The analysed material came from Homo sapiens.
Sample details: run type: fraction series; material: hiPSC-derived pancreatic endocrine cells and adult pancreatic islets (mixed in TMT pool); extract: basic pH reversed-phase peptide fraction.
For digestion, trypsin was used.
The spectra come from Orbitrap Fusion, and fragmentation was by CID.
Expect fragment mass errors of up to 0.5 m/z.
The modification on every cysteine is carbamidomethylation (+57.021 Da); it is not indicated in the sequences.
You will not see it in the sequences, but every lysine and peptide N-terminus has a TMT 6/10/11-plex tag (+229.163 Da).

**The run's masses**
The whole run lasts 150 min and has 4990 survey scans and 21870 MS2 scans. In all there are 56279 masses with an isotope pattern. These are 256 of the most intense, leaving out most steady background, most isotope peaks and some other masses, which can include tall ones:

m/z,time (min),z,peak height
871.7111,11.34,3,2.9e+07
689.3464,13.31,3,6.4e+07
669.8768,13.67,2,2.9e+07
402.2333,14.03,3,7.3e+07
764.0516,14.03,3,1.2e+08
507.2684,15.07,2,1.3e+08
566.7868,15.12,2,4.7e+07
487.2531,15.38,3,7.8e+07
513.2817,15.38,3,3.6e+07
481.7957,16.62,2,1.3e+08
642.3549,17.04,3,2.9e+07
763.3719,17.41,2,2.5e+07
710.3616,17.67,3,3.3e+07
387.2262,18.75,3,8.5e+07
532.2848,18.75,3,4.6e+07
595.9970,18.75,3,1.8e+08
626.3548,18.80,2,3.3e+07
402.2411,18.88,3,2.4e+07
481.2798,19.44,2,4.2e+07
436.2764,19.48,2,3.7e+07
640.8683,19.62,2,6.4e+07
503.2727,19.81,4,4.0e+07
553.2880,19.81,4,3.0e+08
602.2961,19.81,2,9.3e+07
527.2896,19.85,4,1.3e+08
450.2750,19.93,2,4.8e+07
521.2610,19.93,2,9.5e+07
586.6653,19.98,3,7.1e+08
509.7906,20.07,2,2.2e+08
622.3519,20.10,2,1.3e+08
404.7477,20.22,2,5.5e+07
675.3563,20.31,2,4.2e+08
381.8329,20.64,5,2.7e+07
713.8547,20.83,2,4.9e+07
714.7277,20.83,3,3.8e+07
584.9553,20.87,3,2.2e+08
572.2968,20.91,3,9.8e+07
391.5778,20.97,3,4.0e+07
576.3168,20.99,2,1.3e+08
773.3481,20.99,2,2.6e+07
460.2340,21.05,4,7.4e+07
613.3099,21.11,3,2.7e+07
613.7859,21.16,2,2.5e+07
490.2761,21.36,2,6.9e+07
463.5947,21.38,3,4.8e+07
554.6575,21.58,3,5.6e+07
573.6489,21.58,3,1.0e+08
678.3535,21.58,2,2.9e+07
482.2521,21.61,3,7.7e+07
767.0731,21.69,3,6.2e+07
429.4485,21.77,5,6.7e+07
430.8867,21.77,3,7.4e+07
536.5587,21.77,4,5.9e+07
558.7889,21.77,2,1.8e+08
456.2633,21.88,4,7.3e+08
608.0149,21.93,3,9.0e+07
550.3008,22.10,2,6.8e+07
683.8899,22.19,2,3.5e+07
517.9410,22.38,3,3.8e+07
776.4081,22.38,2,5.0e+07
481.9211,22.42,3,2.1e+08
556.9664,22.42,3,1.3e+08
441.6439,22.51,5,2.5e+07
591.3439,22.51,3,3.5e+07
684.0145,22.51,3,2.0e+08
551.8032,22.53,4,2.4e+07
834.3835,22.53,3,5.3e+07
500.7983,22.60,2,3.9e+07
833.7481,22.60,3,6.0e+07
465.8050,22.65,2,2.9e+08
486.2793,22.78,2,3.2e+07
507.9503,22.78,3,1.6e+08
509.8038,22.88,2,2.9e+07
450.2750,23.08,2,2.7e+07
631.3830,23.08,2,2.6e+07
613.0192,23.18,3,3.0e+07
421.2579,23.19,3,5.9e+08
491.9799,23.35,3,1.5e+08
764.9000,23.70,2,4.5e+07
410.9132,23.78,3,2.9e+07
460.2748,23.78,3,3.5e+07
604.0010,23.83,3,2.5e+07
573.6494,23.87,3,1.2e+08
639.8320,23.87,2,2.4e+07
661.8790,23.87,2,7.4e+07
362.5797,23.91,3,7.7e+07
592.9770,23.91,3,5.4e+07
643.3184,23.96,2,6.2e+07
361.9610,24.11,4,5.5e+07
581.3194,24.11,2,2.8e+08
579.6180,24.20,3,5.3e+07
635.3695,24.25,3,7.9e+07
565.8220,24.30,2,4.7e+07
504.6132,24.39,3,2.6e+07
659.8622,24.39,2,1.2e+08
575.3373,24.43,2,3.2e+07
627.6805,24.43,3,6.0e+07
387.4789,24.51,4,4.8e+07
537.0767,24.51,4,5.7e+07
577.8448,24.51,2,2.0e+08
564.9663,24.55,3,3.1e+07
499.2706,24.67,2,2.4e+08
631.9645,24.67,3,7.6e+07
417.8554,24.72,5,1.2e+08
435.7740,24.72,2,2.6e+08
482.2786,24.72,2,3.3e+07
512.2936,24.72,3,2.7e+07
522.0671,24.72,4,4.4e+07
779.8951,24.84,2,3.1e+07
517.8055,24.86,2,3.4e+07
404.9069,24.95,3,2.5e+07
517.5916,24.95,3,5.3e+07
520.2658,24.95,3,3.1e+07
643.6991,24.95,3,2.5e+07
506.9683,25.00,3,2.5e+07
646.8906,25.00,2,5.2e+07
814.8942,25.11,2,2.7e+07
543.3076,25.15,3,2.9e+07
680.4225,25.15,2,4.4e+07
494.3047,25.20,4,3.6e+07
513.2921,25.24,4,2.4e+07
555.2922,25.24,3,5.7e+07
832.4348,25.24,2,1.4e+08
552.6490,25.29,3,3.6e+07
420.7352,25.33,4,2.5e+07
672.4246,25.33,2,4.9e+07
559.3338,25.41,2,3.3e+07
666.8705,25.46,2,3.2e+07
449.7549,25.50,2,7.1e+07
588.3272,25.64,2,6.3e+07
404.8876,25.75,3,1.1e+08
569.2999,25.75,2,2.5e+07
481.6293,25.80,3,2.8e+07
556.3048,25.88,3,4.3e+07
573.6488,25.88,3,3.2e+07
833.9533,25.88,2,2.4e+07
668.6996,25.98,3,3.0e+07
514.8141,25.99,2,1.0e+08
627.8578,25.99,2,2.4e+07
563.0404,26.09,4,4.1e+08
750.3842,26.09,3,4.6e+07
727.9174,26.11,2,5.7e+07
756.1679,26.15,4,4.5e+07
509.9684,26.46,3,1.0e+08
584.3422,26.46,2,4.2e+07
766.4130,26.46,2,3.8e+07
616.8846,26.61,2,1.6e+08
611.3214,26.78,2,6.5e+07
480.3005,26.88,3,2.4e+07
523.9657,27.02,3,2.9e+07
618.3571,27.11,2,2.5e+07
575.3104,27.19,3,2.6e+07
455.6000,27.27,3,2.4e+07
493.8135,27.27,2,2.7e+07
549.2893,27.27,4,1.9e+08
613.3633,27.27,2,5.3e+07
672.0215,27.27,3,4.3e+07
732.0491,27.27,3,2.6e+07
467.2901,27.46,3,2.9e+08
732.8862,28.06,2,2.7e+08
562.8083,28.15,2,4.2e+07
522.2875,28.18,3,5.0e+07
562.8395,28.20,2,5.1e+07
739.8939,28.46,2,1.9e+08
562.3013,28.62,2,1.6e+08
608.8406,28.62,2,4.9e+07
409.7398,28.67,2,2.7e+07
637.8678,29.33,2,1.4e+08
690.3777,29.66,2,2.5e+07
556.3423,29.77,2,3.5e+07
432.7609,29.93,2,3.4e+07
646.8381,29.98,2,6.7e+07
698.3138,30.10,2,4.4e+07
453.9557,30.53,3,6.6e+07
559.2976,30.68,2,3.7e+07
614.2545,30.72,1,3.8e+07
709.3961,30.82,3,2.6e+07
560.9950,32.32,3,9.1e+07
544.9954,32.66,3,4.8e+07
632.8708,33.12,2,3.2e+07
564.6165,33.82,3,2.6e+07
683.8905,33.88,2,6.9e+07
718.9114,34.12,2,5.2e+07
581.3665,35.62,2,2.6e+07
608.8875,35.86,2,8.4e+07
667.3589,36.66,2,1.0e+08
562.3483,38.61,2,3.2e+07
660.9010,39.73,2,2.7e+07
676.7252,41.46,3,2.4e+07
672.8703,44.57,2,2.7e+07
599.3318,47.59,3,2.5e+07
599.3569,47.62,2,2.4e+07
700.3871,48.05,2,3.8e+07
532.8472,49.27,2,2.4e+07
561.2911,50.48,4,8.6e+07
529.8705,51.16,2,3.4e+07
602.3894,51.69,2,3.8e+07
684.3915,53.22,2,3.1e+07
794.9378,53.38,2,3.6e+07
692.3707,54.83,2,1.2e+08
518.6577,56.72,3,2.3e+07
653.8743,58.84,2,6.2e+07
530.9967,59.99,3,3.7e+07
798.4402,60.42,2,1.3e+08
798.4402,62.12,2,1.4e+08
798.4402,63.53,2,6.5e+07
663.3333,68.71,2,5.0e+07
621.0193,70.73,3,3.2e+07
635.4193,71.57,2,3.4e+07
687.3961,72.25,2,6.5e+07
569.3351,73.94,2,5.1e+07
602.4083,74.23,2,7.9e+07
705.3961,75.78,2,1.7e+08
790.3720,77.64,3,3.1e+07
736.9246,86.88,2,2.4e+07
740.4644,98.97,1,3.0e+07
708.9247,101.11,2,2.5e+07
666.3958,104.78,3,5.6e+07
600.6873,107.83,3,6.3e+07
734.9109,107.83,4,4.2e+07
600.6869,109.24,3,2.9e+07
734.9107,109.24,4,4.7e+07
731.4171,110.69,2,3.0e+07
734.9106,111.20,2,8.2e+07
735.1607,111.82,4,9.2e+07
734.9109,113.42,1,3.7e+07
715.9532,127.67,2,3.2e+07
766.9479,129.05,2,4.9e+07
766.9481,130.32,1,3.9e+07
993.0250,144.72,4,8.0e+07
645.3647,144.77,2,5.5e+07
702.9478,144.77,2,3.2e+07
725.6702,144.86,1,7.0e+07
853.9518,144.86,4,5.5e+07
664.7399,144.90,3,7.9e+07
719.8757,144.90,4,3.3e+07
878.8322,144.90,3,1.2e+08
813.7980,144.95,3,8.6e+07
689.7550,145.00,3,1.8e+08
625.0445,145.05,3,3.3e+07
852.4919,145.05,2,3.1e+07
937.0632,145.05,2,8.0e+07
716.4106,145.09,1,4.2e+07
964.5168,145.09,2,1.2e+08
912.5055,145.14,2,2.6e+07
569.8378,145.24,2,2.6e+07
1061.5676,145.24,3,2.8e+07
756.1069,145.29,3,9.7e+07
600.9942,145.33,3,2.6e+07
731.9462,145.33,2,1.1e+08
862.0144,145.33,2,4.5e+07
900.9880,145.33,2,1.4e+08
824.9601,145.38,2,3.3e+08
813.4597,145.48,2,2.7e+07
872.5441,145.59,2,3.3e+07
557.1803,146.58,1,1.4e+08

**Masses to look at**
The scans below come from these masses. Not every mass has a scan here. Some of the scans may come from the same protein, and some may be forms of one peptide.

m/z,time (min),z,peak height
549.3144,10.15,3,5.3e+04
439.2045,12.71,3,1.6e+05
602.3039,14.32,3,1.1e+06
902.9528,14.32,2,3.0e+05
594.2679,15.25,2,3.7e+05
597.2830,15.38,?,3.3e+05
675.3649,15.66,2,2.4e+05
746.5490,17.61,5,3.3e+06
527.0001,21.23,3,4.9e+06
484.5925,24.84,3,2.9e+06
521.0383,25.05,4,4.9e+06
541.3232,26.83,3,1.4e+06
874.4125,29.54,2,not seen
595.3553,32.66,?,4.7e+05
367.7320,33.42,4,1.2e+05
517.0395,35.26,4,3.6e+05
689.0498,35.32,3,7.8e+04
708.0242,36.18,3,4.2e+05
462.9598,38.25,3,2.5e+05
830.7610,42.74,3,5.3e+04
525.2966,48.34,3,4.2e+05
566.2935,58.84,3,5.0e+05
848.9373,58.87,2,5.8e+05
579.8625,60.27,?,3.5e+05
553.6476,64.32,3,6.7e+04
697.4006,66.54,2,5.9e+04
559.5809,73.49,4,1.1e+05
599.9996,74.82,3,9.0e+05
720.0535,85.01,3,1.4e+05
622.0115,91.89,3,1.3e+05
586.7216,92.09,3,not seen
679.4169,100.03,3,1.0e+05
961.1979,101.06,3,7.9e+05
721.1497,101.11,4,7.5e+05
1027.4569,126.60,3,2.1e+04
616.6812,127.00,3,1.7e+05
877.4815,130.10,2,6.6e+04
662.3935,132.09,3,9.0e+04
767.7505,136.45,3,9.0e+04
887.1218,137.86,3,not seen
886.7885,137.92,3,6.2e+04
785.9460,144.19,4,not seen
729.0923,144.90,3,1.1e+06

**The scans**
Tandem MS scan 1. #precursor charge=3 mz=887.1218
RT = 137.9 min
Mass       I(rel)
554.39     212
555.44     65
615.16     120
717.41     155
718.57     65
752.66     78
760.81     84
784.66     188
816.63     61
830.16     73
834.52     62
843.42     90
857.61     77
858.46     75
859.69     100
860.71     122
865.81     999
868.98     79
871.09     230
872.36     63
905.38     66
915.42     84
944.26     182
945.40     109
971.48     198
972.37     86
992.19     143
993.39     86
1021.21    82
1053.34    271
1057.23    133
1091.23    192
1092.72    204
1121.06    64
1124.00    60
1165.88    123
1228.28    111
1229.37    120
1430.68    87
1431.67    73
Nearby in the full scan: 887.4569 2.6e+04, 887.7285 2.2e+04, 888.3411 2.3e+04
Best hit: QM[+15.9949]ETGLSPEIVHFN[+0.9840]LYPQPGR, moderate, 75% / QM[+15.9949]ETGLSPEIVHFNLYPQPGR at M+1, very low, 5%
A deamidated peptide is hard to tell from a heavier isotope of the unmodified one.
Source protein: Endoplasmic reticulum mannosyl-oligosaccharide 1,2-alpha-mannosidase (MAN1B1, Q9UKM7), if the peptide is right
Matched peaks under the best match: 1053.34: b16^2, 554.39: y5, 784.66: b12^2, 717.41: y6, 1165.88: b18^2, 1229.37: y10, 615.16: y10^2, 1430.68: b11, 915.42: b14^2, 868.98: y15-H2O^2, 830.16: y7, 1431.67: b11+i, 905.38: b6, 718.57: y6+i, 555.44: y5+i, 834.52: y14^2

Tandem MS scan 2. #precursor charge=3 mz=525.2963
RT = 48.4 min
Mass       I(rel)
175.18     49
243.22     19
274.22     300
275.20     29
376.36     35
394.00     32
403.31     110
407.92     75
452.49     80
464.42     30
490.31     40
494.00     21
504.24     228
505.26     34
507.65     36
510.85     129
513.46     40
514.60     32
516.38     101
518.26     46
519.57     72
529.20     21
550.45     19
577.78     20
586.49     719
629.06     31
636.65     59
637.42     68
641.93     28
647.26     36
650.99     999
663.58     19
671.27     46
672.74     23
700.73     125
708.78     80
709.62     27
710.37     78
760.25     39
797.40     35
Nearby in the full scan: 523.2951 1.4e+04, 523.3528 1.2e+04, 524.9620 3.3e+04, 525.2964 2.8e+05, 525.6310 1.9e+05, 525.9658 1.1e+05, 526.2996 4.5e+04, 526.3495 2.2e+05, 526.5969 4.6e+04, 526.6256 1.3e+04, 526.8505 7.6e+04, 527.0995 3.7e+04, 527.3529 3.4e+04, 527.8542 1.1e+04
Best hit: VRVTELEDEVR, very high, 99%
Source protein: WD repeat-containing protein 18 (WDR18, Q9BV38)
Matched peaks: 650.99: b9^2, 586.49: b8^2, 274.22: y2, 700.73: b10^2, 403.31: y3, 407.92: b5^2, 175.18: y1, 518.26: y4, 647.26: y5, 464.42: b6^2

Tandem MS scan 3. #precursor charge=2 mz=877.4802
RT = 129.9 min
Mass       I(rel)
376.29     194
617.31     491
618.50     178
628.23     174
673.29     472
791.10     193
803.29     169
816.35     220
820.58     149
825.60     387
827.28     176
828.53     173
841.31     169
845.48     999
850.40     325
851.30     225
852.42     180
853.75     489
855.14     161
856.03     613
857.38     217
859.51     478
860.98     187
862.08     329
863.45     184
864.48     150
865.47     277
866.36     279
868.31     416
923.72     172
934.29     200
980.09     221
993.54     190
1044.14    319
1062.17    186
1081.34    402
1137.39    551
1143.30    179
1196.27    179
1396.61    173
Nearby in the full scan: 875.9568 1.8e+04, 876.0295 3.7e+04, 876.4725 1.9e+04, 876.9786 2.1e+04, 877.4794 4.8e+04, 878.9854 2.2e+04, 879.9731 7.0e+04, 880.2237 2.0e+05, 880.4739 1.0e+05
Best hit: QSIDFMADLQK, very high, 99%
Source protein: Bromodomain-containing protein 7 (BRD7, Q9NPI1)
Matched peaks: 1137.39: b8, 617.31: y3, 673.29: b4, 868.31: precursor-H2O^2, 1081.34: y7, 934.29: y6 or b6-NH3, 376.29: y1, 1196.27: y8, 618.50: y3+i, 1396.61: y10, 803.29: y5 or b5-NH3, 820.58: b5

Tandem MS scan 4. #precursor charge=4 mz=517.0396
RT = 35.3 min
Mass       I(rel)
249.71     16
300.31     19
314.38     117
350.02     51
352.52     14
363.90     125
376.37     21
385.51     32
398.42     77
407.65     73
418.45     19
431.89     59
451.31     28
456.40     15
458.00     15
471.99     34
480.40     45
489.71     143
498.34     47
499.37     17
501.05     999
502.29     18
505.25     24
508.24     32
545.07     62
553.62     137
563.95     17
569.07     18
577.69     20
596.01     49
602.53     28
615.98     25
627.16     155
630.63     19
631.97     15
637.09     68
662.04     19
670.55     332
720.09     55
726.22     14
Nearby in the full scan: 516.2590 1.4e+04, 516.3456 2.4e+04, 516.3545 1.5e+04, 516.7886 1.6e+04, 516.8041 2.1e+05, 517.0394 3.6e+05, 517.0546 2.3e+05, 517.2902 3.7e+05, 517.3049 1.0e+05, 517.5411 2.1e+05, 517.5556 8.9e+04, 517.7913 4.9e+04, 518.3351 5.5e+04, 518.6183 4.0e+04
Best hit: MHEVSFQDKEK, very high, 99%
Source protein: Kinesin heavy chain isoform 5C (KIF5C, O60282)
Matched peaks: 670.55: y7^2, 627.16: y6^2 or b3, 489.71: y4^2, 553.62: y5^2, 363.90: b4^2, 314.38: b3^2, 431.89: y3^2, 720.09: y8^2, 498.34: b2, 602.53: b8^2, 505.25: y2, 376.37: y1, 499.37: b2+i

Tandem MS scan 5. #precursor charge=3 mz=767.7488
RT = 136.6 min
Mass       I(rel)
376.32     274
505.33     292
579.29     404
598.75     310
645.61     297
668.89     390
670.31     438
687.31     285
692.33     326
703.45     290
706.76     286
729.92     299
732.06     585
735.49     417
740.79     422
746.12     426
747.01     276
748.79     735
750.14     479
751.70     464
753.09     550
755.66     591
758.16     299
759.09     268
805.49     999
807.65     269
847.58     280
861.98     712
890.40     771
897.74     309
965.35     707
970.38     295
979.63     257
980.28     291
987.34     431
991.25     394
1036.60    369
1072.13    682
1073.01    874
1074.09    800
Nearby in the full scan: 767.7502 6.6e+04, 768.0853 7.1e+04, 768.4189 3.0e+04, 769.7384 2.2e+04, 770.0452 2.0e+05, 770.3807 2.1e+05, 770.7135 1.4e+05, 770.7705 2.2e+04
Best hit: LSTRPPPNMICLLGPSYR, high, 90%
Source protein: Bromodomain-containing protein 7 (BRD7, Q9NPI1)
Matched peaks: 805.49: y7, 890.40: b14^2, 748.79: b11^2, 861.98: b13^2, 965.35: y8, 579.29: y5, 668.89: b10^2, 692.33: y6, 505.33: y4-NH3, 980.28: y17^2, 687.31: b4, 807.65: y14^2

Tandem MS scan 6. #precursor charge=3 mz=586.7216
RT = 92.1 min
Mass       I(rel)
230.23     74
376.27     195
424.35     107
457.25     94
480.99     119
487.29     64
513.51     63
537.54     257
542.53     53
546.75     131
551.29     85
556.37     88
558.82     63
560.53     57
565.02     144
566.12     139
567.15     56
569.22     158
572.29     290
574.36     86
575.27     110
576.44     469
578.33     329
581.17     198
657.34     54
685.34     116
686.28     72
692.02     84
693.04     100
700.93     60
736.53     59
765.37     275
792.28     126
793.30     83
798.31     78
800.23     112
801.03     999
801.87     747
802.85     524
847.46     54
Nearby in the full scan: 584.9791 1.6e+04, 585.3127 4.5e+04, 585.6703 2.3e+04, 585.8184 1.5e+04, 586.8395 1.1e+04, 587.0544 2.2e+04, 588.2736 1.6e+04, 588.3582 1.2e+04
Best hit: GGLVEIINKK, very high, 99%
Source protein: AT-rich interactive domain-containing protein 3B (ARID3B, Q8IVW6)
Matched peaks: 537.54: y5^2, 376.27: y1, 480.99: y4^2, 685.34: b5, 424.35: y3^2, 457.25: b3, 556.37: b4, 692.02: b9^2, 798.31: b6, 513.51: b8^2, 736.53: y9^2, 847.46: y3

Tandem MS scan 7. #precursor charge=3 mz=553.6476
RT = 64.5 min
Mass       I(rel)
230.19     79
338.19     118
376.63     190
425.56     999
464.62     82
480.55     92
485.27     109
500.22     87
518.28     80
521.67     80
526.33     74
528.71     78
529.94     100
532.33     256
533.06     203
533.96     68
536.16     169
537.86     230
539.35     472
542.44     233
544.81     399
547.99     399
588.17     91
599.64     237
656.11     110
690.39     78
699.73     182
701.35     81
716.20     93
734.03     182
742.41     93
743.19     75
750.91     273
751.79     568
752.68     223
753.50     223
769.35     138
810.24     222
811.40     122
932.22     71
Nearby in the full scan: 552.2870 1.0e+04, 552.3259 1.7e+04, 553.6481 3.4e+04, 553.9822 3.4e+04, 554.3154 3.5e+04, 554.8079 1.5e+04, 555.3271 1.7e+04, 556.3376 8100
Best hit: KFDFSNLSSR, very high, 99%
Source protein: Inhibitor of Bruton tyrosine kinase (IBTK, Q9P2D0)
Matched peaks: 425.56: b3^2, 547.99: precursor-H2O^3, 599.64: b6^2, 542.44: b5^2, 810.24: y7, 699.73: b8^2, 734.03: b9-H2O^2, 811.40: y7+i, 656.11: b7^2, 690.39: b8-H2O^2

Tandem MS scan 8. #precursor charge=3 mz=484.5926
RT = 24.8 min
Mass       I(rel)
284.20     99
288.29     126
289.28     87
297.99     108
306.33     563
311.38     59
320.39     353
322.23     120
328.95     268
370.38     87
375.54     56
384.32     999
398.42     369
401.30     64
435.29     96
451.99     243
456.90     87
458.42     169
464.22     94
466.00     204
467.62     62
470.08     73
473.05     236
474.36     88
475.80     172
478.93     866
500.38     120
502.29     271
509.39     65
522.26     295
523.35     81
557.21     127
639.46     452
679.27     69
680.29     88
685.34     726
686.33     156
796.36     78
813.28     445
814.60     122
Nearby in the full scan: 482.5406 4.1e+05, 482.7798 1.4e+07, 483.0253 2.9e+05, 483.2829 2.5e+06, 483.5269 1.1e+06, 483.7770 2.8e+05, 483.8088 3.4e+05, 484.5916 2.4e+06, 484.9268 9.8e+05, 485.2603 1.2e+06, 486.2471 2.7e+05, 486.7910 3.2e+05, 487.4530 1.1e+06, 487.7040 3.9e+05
Best hit: GNTHQYSIFR, very high, 99%
Source protein: Inactive pancreatic lipase-related protein 1 (PNLIPRP1, P54315)
Matched peaks: 384.32: b5^2, 478.93: precursor-H2O^3, 685.34: y5, 639.46: b9^2, 320.39: b4^2, 522.26: y4, 502.29: b3, 466.00: b6^2, 475.80: y7^2, 686.33: y5+i, 500.38: b7-H2O^2, 322.23: y2, 435.29: y3, 474.36: a3, 456.90: b6-H2O^2, 523.35: y4+i, 796.36: y6-NH3, 509.39: b7^2, 401.30: b2

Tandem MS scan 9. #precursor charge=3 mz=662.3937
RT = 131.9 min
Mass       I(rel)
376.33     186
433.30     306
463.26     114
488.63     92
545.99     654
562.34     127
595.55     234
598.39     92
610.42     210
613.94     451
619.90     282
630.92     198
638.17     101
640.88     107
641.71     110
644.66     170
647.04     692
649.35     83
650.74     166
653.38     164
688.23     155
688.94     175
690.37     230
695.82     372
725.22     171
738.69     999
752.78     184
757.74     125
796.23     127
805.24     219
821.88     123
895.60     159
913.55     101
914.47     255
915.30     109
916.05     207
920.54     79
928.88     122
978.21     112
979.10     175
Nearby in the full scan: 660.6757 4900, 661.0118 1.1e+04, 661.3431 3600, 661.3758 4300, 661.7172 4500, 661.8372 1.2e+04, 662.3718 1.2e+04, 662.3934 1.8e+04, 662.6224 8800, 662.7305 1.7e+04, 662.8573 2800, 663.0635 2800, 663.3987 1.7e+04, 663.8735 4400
Best hit: FKLQDVADSFK, very high, 99%
Source protein: E3 SUMO-protein ligase RanBP2 (RANBP2, P49792) (or a close relative)
Matched peaks: 545.99: b5^2, 595.55: b6^2, 805.24: y10^2, 610.42: y3, 630.92: b7^2, 376.33: y1, 895.60: y6, 488.63: b4^2

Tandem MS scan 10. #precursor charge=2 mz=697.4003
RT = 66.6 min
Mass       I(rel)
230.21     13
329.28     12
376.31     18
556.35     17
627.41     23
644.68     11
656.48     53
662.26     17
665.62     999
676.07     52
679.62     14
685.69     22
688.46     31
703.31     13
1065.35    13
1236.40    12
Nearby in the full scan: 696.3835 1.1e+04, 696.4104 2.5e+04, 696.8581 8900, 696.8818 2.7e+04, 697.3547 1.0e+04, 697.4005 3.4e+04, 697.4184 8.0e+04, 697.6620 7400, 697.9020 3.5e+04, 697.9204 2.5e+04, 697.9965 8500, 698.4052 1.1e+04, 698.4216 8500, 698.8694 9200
Best hit: LWM[+15.9949]NVEK, moderate, 65% / VSGETDLSK, very low, 10%
Another sequence also explains some of the peaks.
Source protein: CUB domain-containing protein 1 (CDCP1, Q9H5V8), if the peptide is right
Matched peaks under the best match: 676.07: b3, 688.46: precursor-H2O^2, 376.31: y1

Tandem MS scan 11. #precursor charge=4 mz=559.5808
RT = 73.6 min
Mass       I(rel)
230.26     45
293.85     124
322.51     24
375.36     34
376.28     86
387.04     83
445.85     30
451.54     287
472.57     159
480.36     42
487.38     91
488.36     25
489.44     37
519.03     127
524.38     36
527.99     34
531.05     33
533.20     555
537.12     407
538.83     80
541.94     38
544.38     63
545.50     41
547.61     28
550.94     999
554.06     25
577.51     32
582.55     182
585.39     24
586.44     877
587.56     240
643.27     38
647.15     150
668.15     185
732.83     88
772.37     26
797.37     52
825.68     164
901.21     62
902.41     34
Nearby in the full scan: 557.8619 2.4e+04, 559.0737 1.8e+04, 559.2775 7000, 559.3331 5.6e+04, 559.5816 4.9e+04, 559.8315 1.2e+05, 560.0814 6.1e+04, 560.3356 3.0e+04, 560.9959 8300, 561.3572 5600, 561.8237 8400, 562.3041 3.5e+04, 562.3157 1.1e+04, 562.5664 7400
Best hit: HLYEEYVEKPLK, very high, 99%
Source protein: Bromodomain-containing protein 7 (BRD7, Q9NPI1)
Matched peaks: 550.94: b9^3, 586.44: y3, 533.20: b6^2, 537.12: y5^2, 451.54: b5^2, 587.56: y3+i, 668.15: y7^2, 582.55: b7^2, 825.68: b9^2, 472.57: y4^2, 647.15: b8^2, 293.85: y3^2, 732.83: y8^2, 376.28: y1, 387.04: b4^2, 480.36: b2, 643.27: b3, 489.44: y2, 772.37: b4

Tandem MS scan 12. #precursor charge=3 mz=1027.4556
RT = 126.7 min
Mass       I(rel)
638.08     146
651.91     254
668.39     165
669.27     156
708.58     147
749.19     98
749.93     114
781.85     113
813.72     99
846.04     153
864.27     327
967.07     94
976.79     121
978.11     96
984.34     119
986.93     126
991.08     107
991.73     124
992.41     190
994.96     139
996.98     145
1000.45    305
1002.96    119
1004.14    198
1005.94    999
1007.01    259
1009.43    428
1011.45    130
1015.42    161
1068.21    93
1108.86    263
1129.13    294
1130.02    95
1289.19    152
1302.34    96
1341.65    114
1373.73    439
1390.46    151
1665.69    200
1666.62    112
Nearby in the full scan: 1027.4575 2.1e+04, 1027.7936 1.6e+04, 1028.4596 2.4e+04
Best hit: IAGYDDM[+15.9949]GPHIFQTCPSANYFDCR, high, 90%
Source protein: Proteasome subunit alpha type-1 (PSMA1, P25786)
Matched peaks: 1373.73: b22^2, 864.27: b6, 1129.13: y9, 1108.86: y18^2, 651.91: b10^2, 1665.69: y13, 846.04: b13^2, 1289.19: y10, 1390.46: y11, 708.58: b11^2, 1011.45: b7, 976.79: b15^2, 781.85: b12^2, 1666.62: y13+i, 749.19: b5, 1302.34: b10, 1130.02: y9+i, 1068.21: b8 or b17^2

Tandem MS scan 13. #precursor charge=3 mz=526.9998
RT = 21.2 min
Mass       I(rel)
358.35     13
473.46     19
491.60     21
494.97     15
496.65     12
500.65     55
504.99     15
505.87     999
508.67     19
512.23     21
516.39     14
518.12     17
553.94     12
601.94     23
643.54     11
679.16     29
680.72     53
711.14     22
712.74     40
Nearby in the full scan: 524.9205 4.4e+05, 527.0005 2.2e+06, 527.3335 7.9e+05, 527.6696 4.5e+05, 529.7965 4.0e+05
Best hit: M[+15.9949]VATTKPK, high, 90%
Source protein: Nucleolar and coiled-body phosphoprotein 1 (NOLC1, Q14978)
Matched peaks: 601.94: y7^2

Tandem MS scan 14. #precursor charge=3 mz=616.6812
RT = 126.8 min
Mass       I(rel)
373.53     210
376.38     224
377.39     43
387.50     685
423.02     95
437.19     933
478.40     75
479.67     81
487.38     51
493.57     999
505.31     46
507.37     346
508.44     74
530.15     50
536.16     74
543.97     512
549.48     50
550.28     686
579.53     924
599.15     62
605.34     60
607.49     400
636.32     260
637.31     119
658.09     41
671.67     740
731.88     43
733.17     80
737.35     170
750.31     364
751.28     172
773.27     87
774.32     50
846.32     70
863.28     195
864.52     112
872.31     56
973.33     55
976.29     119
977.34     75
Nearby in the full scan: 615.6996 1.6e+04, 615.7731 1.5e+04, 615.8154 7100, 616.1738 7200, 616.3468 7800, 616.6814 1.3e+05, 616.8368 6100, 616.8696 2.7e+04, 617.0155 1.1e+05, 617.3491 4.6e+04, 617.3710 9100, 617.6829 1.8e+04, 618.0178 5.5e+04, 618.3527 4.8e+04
Best hit: FQMHVLLNEMK, very high, 99%
Source protein: AMP deaminase 2 (AMPD2, Q01433)
Matched peaks: 493.57: b6^2, 437.19: b5^2, 671.67: b9^2, 550.28: b7^2, 387.50: b4^2, 750.31: y4, 507.37: y2, 636.32: y3 or b3, 376.38: y1, 863.28: y5, 751.28: y4+i, 737.35: b10^2, 976.29: y6, 773.27: b4, 479.67: y6-H2O^2, 977.34: y6+i, 508.44: y2+i, 872.31: b5, 487.38: b2-H2O, 774.32: b4+i, 505.31: b2, 377.39: y1+i

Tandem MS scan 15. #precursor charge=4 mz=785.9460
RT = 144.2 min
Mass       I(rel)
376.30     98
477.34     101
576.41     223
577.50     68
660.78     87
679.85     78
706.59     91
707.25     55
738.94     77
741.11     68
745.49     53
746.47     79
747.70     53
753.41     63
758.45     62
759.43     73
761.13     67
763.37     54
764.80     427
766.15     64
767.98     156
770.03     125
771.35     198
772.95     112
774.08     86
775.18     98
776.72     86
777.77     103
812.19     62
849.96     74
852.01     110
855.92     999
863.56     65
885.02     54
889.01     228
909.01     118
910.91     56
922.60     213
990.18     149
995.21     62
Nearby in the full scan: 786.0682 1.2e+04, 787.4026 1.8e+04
Best hit: KNQM[+15.9949]QIASTLLNYGAETNIVTK, high, 90%
Source protein: Ankyrin-2 (ANK2, Q01484)
Matched peaks: 576.41: y3, 909.01: b12^2, 852.01: b11^2, 477.34: y2, 376.30: y1, 776.72: y12^2, 738.94: b9^2, 577.50: y3+i

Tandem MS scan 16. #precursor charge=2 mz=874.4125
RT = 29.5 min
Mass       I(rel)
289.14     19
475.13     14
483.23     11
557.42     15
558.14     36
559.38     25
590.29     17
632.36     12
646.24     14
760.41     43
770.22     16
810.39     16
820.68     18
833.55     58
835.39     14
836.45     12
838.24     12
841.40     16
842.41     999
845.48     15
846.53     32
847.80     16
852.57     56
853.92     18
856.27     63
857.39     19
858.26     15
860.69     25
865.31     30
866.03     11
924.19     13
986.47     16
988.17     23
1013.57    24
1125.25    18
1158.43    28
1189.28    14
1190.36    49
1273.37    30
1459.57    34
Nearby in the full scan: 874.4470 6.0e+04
Best hit: QNGGLAWSDDADGGR, high, 90%
Source protein: AT-rich interactive domain-containing protein 3B (ARID3B, Q8IVW6)
Matched peaks: 558.14: a4, 1459.57: b12, 1273.37: b10, 865.31: precursor-H2O^2, 1158.43: b9, 475.13: y5

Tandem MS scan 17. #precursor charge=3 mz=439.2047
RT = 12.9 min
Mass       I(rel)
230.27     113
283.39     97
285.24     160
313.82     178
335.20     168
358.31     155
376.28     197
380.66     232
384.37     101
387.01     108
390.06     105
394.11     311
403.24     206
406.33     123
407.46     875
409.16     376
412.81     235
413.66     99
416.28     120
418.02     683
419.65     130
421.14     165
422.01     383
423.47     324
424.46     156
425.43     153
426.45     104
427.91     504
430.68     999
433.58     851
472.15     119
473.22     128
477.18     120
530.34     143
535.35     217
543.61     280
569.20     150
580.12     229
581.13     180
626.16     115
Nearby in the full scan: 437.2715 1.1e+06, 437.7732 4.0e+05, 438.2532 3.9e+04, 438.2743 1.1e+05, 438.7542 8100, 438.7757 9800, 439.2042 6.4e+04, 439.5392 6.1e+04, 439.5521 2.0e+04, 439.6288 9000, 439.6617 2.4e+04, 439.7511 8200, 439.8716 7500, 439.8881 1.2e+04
Best hit: WGGCGPHCR, very high, 99%
Source protein: Histone-lysine N-methyltransferase KMT5C (KMT5C, Q86Y97)
Matched peaks: 433.58: precursor-H2O^3, 422.01: y7^2, 394.11: y6^2, 313.82: y5^2, 335.20: y2, 285.24: y4^2, 569.20: y4, 530.34: b3, 473.22: b2, 416.28: b1, 472.15: y3, 626.16: y5

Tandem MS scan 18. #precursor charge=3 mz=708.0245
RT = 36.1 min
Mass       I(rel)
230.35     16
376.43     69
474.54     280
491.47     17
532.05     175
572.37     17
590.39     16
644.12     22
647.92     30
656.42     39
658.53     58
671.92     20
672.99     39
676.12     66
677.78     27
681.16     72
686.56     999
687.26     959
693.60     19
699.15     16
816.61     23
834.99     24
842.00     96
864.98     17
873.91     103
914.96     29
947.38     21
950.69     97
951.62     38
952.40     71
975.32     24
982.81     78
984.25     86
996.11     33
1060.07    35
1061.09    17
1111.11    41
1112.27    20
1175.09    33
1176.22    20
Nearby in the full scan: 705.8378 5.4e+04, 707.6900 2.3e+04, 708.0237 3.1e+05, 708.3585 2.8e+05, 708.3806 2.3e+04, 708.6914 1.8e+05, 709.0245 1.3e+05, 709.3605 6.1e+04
Best hit: CFCM[+15.9949]TDDKVDK, high, 85% / CYCMTDDKVDK, very low, 15%
Another sequence also explains some of the peaks.
Source protein: Ankyrin-2 (ANK2, Q01484) (or a close relative)
Matched peaks under the best match: 474.54: y4^2, 532.05: y5^2, 873.91: b10^2, 1060.07: b6, 1175.09: b7, 947.38: y4, 1176.22: b7+i, 1061.09: b6+i

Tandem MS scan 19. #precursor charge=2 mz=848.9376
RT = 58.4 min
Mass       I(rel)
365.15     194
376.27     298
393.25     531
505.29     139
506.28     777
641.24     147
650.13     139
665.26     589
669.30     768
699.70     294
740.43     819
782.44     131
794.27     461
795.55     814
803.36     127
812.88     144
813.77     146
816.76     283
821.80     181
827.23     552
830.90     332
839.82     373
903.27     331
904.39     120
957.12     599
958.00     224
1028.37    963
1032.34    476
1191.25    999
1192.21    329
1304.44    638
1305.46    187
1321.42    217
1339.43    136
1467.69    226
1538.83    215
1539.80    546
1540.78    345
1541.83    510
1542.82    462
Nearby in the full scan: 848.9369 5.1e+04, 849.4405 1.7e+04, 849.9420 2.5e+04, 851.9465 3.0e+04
Best hit: YLYAYECEK, very high, 99%
Source protein: AT-rich interactive domain-containing protein 3B (ARID3B, Q8IVW6)
Matched peaks: 1191.25: y7, 1028.37: y6, 740.43: b4, 506.28: b2, 669.30: b3, 1304.44: y8, 957.12: y5, 665.26: y3, 393.25: b1, 1032.34: b6, 794.27: y4, 839.82: precursor-H2O^2, 903.27: b5, 1192.21: y7+i, 376.27: y1, 958.00: y5+i, 1321.42: b8, 365.15: a1, 1305.46: y8+i, 641.24: a3, 505.29: y2, 904.39: b5+i

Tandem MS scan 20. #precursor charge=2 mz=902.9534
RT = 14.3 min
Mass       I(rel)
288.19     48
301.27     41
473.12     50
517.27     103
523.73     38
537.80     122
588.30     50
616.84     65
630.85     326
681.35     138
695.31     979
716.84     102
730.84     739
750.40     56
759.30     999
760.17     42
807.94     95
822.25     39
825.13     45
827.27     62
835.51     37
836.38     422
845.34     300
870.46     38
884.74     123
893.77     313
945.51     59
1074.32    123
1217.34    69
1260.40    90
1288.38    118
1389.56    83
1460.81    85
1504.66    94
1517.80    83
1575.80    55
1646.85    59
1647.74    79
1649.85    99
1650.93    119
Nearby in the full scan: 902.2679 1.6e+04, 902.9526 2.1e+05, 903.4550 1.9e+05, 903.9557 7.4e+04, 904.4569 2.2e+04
Best hit: ASEAKEGEEAGPGD, very high, 99%
Source protein: Hsp90 co-chaperone Cdc37 (CDC37, Q16543)
Matched peaks: 759.30: b11^2, 695.31: b9^2, 730.84: y8 or b10^2, 836.38: b13^2, 630.85: b8^2, 893.77: precursor-H2O^2, 1074.32: b6, 1288.38: y11, 517.27: b3, 807.94: b12^2, 1504.66: y13, 1260.40: b8, 1460.81: b10, 1517.80: b11, 1389.56: b9, 1217.34: y10, 945.51: b5, 588.30: b4, 301.27: b1

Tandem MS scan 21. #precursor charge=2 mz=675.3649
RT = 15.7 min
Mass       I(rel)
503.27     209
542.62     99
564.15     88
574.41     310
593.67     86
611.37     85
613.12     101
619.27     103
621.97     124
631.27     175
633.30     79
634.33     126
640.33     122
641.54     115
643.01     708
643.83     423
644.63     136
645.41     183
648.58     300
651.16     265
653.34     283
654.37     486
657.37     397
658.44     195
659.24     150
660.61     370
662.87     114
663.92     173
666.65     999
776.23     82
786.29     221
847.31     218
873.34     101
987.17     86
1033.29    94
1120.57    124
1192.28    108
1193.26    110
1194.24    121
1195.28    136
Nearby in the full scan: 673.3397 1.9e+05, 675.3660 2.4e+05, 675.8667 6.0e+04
Best hit: SGEAVISNTSR, very high, 99%
Source protein: PH-interacting protein (PHIP, Q8WWQ0)
Matched peaks: 666.65: precursor-H2O^2, 574.41: b4, 786.29: b6, 847.31: y8, 503.27: b3, 873.34: b7, 1033.29: y10, 564.15: y5, 776.23: y7

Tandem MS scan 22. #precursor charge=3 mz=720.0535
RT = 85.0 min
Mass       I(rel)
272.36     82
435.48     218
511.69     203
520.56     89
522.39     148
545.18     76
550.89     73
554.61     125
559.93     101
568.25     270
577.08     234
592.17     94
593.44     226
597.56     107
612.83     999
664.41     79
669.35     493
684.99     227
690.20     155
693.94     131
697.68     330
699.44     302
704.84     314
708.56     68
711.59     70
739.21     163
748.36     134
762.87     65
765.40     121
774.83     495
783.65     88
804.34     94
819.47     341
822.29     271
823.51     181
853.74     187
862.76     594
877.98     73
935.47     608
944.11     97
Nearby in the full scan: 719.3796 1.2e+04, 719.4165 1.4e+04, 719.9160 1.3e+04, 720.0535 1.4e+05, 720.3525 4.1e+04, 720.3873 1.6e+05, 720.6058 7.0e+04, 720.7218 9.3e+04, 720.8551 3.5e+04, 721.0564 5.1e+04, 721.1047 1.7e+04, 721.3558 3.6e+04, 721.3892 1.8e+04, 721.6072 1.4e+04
Best hit: GHDASQITLALGTAASYPR, very high, 99%
Source protein: Negative elongation factor C/D (NELFCD, Q8IXH7)
Matched peaks: 935.47: y9, 862.76: b16^2, 774.83: y15^2 or b14-H2O^2, 669.35: b11^2, 697.68: b12^2, 822.29: y8, 577.08: b9^2, 593.44: y5, 435.48: y3, 853.74: b16-H2O^2, 739.21: b13-H2O^2, 522.39: y4, 748.36: b13^2 or y7-NH3, 765.40: y7, 944.11: b17^2, 520.56: b8^2, 783.65: b14^2, 272.36: y2, 664.41: y6

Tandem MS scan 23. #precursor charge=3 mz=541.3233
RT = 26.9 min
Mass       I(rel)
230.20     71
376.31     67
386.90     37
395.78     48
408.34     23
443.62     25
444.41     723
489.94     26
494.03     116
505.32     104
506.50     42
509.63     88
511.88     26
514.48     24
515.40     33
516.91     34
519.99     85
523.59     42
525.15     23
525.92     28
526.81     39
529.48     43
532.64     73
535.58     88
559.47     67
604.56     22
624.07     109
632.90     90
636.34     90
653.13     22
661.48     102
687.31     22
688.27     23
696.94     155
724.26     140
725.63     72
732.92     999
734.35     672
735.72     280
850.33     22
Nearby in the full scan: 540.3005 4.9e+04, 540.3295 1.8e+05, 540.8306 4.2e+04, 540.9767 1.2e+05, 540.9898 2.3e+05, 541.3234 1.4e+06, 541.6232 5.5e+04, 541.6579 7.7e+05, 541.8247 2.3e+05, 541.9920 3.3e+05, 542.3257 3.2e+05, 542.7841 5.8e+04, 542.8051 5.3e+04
Best hit: ANKDVMEK, very high, 99%
Source protein: Hepatoma-derived growth factor-related protein 2 (HDGFL2, Q7Z4V5)
Matched peaks: 444.41: b4^2, 494.03: b5^2, 624.07: b7^2, 505.32: y2, 661.48: y7^2, 636.34: y3, 535.58: precursor-H2O^3, 559.47: b6^2, 376.31: y1, 506.50: y2+i, 386.90: b3^2, 850.33: y5, 604.56: y6^2

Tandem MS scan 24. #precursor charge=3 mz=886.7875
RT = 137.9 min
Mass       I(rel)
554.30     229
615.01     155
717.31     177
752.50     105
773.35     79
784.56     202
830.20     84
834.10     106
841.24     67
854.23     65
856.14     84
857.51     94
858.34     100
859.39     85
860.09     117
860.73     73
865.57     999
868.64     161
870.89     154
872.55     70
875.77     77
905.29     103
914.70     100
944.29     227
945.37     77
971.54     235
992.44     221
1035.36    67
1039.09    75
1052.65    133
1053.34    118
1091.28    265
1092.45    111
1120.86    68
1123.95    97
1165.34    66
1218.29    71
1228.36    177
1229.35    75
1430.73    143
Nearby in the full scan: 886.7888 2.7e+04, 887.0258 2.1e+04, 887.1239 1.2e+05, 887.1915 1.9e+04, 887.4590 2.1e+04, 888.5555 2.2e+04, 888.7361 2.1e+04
Best hit: QM[+15.9949]ETGLSPEIVHFNLYPQPGR, very high, 99%
Source protein: Endoplasmic reticulum mannosyl-oligosaccharide 1,2-alpha-mannosidase (MAN1B1, Q9UKM7)
Matched peaks: 1091.28: y9, 971.54: b15^2, 554.30: y5, 944.29: y8, 992.44: b7, 784.56: b12^2, 717.31: y6, 1228.36: y10, 615.01: y10^2, 1430.73: b11, 1053.34: b16^2, 1092.45: y9+i, 834.10: y14^2, 905.29: b6, 914.70: b14^2, 858.34: b13^2, 830.20: y7, 945.37: y8+i, 1229.35: y10+i, 1218.29: b9, 1165.34: b18^2

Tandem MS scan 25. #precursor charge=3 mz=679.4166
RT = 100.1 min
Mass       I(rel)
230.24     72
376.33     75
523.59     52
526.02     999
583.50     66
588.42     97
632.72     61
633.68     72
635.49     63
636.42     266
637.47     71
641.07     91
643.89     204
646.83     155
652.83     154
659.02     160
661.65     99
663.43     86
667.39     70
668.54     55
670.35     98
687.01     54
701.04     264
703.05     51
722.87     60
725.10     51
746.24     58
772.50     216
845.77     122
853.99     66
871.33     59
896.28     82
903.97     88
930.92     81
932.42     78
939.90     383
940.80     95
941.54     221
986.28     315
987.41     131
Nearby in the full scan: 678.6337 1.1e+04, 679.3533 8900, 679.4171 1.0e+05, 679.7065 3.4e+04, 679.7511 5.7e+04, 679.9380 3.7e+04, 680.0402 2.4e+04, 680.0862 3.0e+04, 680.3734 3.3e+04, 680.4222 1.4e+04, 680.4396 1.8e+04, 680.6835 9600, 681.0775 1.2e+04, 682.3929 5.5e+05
Best hit: SALSAIVN[+0.9840]GKPYK, very high, 99%
Source protein: Acyl-CoA synthetase short-chain family member 3, mitochondrial (ACSS3, Q9H6R3)
Matched peaks: 526.02: y5^2, 636.42: y3, 701.04: b10^2, 772.50: b6, 588.42: b4, 376.33: y1, 637.47: y3+i, 583.50: y6^2, 725.10: y9^2

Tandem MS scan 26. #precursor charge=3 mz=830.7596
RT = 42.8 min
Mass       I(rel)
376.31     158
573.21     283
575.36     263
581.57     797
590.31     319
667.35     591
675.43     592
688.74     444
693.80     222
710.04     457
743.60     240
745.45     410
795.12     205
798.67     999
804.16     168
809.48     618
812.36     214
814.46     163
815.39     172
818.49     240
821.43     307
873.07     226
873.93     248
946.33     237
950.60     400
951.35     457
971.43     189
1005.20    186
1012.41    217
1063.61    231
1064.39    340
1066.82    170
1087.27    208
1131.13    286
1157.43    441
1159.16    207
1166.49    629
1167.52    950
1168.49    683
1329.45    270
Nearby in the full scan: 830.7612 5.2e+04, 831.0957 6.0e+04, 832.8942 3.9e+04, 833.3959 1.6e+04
Best hit: SGSEGPVGAGEGDRMEGIGAAK, very high, 99%
Source protein: Zinc finger and BTB domain-containing protein 4 (ZBTB4, Q9P1Z0)
Matched peaks: 581.57: y9^2, 667.35: y11^2, 951.35: y18^2, 1157.43: b11, 745.45: y6, 590.31: b4, 1329.45: b13, 575.36: y4, 743.60: b14^2, 1087.27: y21^2, 971.43: b9, 815.39: a7 or y15-H2O^2, 376.31: y1

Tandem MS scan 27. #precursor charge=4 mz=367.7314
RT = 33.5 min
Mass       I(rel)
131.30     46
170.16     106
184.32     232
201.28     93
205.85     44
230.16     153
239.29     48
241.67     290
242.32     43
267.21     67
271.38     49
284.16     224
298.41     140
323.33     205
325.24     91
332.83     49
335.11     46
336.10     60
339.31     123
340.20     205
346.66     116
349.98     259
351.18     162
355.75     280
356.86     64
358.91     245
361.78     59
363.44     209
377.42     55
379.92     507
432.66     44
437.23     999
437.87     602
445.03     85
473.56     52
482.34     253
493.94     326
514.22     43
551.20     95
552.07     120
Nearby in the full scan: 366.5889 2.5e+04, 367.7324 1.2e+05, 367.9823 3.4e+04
Best hit: HDLDIIKR, very high, 99%
Source protein: Ran-binding protein 6 (RANBP6, O60518)
Matched peaks: 437.23: y5^2, 379.92: y4^2, 493.94: y6^2, 241.67: b2^2, 355.75: b4^2, 482.34: b2, 184.32: b1^2, 363.44: precursor-H2O^4, 323.33: y3^2, 298.41: b3^2, 339.31: a1, 346.66: b4-H2O^2, 551.20: y7^2

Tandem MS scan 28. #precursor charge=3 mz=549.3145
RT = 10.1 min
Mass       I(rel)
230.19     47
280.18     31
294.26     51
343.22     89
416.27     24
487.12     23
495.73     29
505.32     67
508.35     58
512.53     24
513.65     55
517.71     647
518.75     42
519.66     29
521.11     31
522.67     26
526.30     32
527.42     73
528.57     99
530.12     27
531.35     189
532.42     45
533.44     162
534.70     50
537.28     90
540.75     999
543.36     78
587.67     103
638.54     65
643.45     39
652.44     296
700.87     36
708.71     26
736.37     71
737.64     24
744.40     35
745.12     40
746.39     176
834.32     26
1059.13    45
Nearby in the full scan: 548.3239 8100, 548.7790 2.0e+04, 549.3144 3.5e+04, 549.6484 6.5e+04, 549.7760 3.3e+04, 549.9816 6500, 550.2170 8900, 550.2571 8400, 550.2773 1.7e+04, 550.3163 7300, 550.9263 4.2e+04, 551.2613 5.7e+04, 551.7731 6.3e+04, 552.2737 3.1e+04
Best hit: KPQSSSTEPAR, moderate, 70%
Source protein: Hepatoma-derived growth factor-related protein 2 (HDGFL2, Q7Z4V5), if the peptide is right
Matched peaks: 652.44: b8^2, 587.67: b7^2 or b1, 528.57: b6-H2O^2, 537.28: b6^2, 343.22: y3, 736.37: b10^2, 294.26: b1^2, 700.87: b9^2, 834.32: y8

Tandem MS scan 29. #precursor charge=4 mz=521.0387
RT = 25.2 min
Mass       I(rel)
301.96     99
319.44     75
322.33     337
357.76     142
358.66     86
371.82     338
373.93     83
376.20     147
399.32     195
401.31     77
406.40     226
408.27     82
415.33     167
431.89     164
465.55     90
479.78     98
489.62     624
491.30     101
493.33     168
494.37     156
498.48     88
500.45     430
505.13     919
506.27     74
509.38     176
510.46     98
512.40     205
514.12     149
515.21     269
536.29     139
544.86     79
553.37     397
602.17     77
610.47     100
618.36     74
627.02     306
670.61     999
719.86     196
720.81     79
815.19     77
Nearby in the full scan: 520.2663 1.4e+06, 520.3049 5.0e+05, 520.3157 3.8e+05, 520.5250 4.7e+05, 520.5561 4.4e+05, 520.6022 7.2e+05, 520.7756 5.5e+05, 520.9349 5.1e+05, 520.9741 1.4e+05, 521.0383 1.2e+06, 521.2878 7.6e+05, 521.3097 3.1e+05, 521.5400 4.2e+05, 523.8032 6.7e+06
Relative to scan 4, this peptide measures about 16.00 Da heavier. Shared peaks include scan 4's y1, y2, y3^2, y5^2, y7^2 and y8^2. Shifted by that mass, divided by the ion's charge: that scan's b2 to 514.12, b3^2 to 322.33, b4^2 to 371.82, b8^2 to 610.47.
Best hit: M[+15.9949]HEVSFQDKEK, very high, 99%
Source protein: Kinesin heavy chain isoform 5C (KIF5C, O60282)
Matched peaks: 670.61: y7^2, 505.13: y2, 553.37: y5^2, 371.82: b4^2, 322.33: b3^2, 627.02: y6^2, 719.86: y8^2, 415.33: b5^2, 431.89: y3^2, 514.12: b2, 376.20: y1, 610.47: b8^2, 479.78: b6-H2O^2, 506.27: y2+i

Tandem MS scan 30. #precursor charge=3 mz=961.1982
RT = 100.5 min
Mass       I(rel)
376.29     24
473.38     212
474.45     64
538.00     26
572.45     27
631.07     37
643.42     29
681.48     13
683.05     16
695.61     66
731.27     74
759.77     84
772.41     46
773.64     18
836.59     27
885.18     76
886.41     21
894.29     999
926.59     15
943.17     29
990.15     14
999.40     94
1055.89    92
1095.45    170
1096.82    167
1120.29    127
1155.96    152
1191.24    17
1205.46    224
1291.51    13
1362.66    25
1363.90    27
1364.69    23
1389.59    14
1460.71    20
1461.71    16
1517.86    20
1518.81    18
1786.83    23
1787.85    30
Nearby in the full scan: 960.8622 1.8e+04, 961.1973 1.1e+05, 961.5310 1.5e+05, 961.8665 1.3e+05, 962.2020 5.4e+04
Against scan 20, the neutral mass is about 1076.68 Da heavier. Recurring here: that scan's b8^2, b9^2, b10, b11 and b13^2.
Best hit: ASEAKEGEEAGPGDPLLEAVPK, very high, 99%
Source protein: Hsp90 co-chaperone Cdc37 (CDC37, Q16543)
Matched peaks: 894.29: b14^2, 1205.46: b20^2, 473.38: y2, 1095.45: y8, 1155.96: b19^2, 1120.29: b18^2, 999.40: b16^2, 1055.89: b17^2, 759.77: b11^2 or y18-H2O^3, 731.27: b10^2, 695.61: b9^2, 474.45: y2+i, 772.41: y5, 631.07: b8^2, 1787.85: b14+i, 643.42: y4, 836.59: b13^2, 572.45: y3, 538.00: b6^2, 376.29: y1, 1786.83: b14, 1517.86: b11, 1460.71: b10, 1518.81: b11+i, 1461.71: b10+i

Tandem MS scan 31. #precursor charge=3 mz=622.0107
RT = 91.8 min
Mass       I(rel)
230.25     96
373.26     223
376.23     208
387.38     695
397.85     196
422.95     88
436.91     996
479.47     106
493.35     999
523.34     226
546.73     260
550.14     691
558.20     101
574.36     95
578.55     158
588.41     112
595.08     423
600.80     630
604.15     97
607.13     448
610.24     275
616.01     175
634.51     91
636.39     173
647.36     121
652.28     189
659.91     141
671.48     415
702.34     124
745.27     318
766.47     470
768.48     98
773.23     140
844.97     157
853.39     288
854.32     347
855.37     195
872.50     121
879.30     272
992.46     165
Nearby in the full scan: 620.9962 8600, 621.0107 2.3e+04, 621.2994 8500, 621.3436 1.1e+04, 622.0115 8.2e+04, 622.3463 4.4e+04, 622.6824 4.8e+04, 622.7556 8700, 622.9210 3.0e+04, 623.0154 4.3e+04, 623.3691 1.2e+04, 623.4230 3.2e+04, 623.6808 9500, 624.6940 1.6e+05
Relative to scan 14, this peptide measures about 15.99 Da heavier. Shared peaks include that scan's b4, b4^2, b5, b5^2, b6^2, b7^2, b9^2 and y1. Shifted by that mass, divided by the ion's charge: that scan's b10^2 to 745.27, y2 to 523.34, y4 to 766.47, y5 to 879.30, y6 to 992.46.
Best hit: FQMHVLLNEM[+15.9949]K, very high, 99%
Source protein: AMP deaminase 2 (AMPD2, Q01433)
Matched peaks: 493.35: b6^2, 436.91: b5^2, 387.38: b4^2, 550.14: b7^2, 766.47: y4, 607.13: b8^2, 671.48: b9^2, 745.27: b10^2, 879.30: y5, 546.73: y7^2, 523.34: y2, 376.23: y1, 652.28: y3, 616.01: precursor-H2O^3, 636.39: b3, 992.46: y6, 773.23: b4, 872.50: b5

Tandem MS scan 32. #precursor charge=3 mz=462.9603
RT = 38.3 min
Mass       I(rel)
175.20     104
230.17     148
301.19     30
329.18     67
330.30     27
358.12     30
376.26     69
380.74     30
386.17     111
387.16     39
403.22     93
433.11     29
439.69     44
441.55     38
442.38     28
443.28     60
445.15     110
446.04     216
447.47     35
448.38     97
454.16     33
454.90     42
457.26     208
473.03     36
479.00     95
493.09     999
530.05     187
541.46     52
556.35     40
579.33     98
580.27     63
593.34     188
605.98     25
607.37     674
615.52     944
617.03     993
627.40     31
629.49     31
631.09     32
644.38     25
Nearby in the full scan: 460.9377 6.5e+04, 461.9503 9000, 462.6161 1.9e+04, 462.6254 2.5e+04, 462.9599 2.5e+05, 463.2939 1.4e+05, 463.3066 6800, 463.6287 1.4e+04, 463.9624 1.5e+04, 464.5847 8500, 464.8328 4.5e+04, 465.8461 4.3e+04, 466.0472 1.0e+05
Best hit: VNLAKPMR, very high, 99%
Source protein: Peptidyl-prolyl cis-trans isomerase E (PPIE, Q9UNP9)
Matched peaks: 493.09: b5^2, 607.37: b7^2, 457.26: precursor-H2O^3, 530.05: y7^2, 386.17: y3-NH3, 175.20: y1, 403.22: y3, 329.18: b1, 443.28: b2, 541.46: b6^2, 556.35: b3, 387.16: y3-NH3+i, 473.03: y6^2, 627.40: b4, 301.19: a1, 380.74: y4^2

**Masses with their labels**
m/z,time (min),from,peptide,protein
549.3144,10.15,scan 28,KPQSSSTEPAR (uncertain),"HDGFL2, if the peptide is right"
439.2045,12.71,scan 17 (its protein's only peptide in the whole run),WGGCGPHCR,KMT5C (rests on one peptide)
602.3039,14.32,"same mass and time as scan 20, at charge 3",ASEAKEGEEAGPGD,CDC37
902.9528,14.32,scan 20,ASEAKEGEEAGPGD,CDC37
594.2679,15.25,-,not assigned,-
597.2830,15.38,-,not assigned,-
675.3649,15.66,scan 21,SGEAVISNTSR,PHIP
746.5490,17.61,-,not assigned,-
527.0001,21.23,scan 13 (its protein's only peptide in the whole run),M[+15.9949]VATTKPK,NOLC1 (rests on one peptide)
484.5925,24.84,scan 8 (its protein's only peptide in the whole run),GNTHQYSIFR,PNLIPRP1 (rests on one peptide)
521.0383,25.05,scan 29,M[+15.9949]HEVSFQDKEK,KIF5C
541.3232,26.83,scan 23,ANKDVMEK,HDGFL2
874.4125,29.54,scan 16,QNGGLAWSDDADGGR,ARID3B
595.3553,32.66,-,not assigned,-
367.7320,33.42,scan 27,HDLDIIKR,RANBP6
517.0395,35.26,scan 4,MHEVSFQDKEK,KIF5C
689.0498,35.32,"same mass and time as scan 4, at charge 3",MHEVSFQDKEK,KIF5C
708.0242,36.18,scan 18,CFCM[+15.9949]TDDKVDK,ANK2 (or a close relative)
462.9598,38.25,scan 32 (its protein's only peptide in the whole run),VNLAKPMR,PPIE (rests on one peptide)
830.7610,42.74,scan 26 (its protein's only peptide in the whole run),SGSEGPVGAGEGDRMEGIGAAK,ZBTB4 (rests on one peptide)
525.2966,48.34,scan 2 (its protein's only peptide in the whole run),VRVTELEDEVR,WDR18 (rests on one peptide)
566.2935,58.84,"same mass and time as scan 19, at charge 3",YLYAYECEK,ARID3B
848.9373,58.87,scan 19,YLYAYECEK,ARID3B
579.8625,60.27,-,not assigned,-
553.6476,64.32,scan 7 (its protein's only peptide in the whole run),KFDFSNLSSR,IBTK (rests on one peptide)
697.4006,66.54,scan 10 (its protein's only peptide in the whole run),LWM[+15.9949]NVEK (uncertain),"CDCP1, if the peptide is right (rests on one peptide)"
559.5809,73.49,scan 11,HLYEEYVEKPLK,BRD7
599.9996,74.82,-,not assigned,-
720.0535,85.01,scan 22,GHDASQITLALGTAASYPR,NELFCD
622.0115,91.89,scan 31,FQMHVLLNEM[+15.9949]K,AMPD2
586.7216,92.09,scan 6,GGLVEIINKK,ARID3B
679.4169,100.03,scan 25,SALSAIVN[+0.9840]GKPYK,ACSS3
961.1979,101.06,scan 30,ASEAKEGEEAGPGDPLLEAVPK,CDC37
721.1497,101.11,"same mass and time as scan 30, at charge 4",ASEAKEGEEAGPGDPLLEAVPK,CDC37
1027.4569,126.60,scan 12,IAGYDDM[+15.9949]GPHIFQTCPSANYFDCR,PSMA1
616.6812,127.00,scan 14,FQMHVLLNEMK,AMPD2
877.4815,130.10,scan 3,QSIDFMADLQK,BRD7
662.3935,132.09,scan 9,FKLQDVADSFK,RANBP2 (or a close relative)
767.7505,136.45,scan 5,LSTRPPPNMICLLGPSYR,BRD7
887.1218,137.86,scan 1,QM[+15.9949]ETGLSPEIVHFN[+0.9840]LYPQPGR (uncertain),"MAN1B1, if the peptide is right"
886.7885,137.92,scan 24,QM[+15.9949]ETGLSPEIVHFNLYPQPGR,MAN1B1
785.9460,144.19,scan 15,KNQM[+15.9949]QIASTLLNYGAETNIVTK,ANK2
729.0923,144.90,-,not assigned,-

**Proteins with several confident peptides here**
- Scans 3, 5 and 11: 3 peptides of Bromodomain-containing protein 7 (BRD7, Q9NPI1). These scans cover residues 13-24, 242-252 and 564-581 of its 651 residues.
- Scans 6, 16 and 19: 3 peptides of AT-rich interactive domain-containing protein 3B (ARID3B, Q8IVW6). These scans cover residues 184-198, 260-269 and 298-306 of its 561 residues.
- Scans 15 and 18: 2 peptides of Ankyrin-2 (ANK2, Q01484). These scans cover residues 639-660 and 1346-1356 of its 3957 residues. 1 of the peptides could also come from a close relative.
- Scans 20 and 30: 2 peptides of Hsp90 co-chaperone Cdc37 (CDC37, Q16543). These scans cover residues 348-369 of its 378 residues.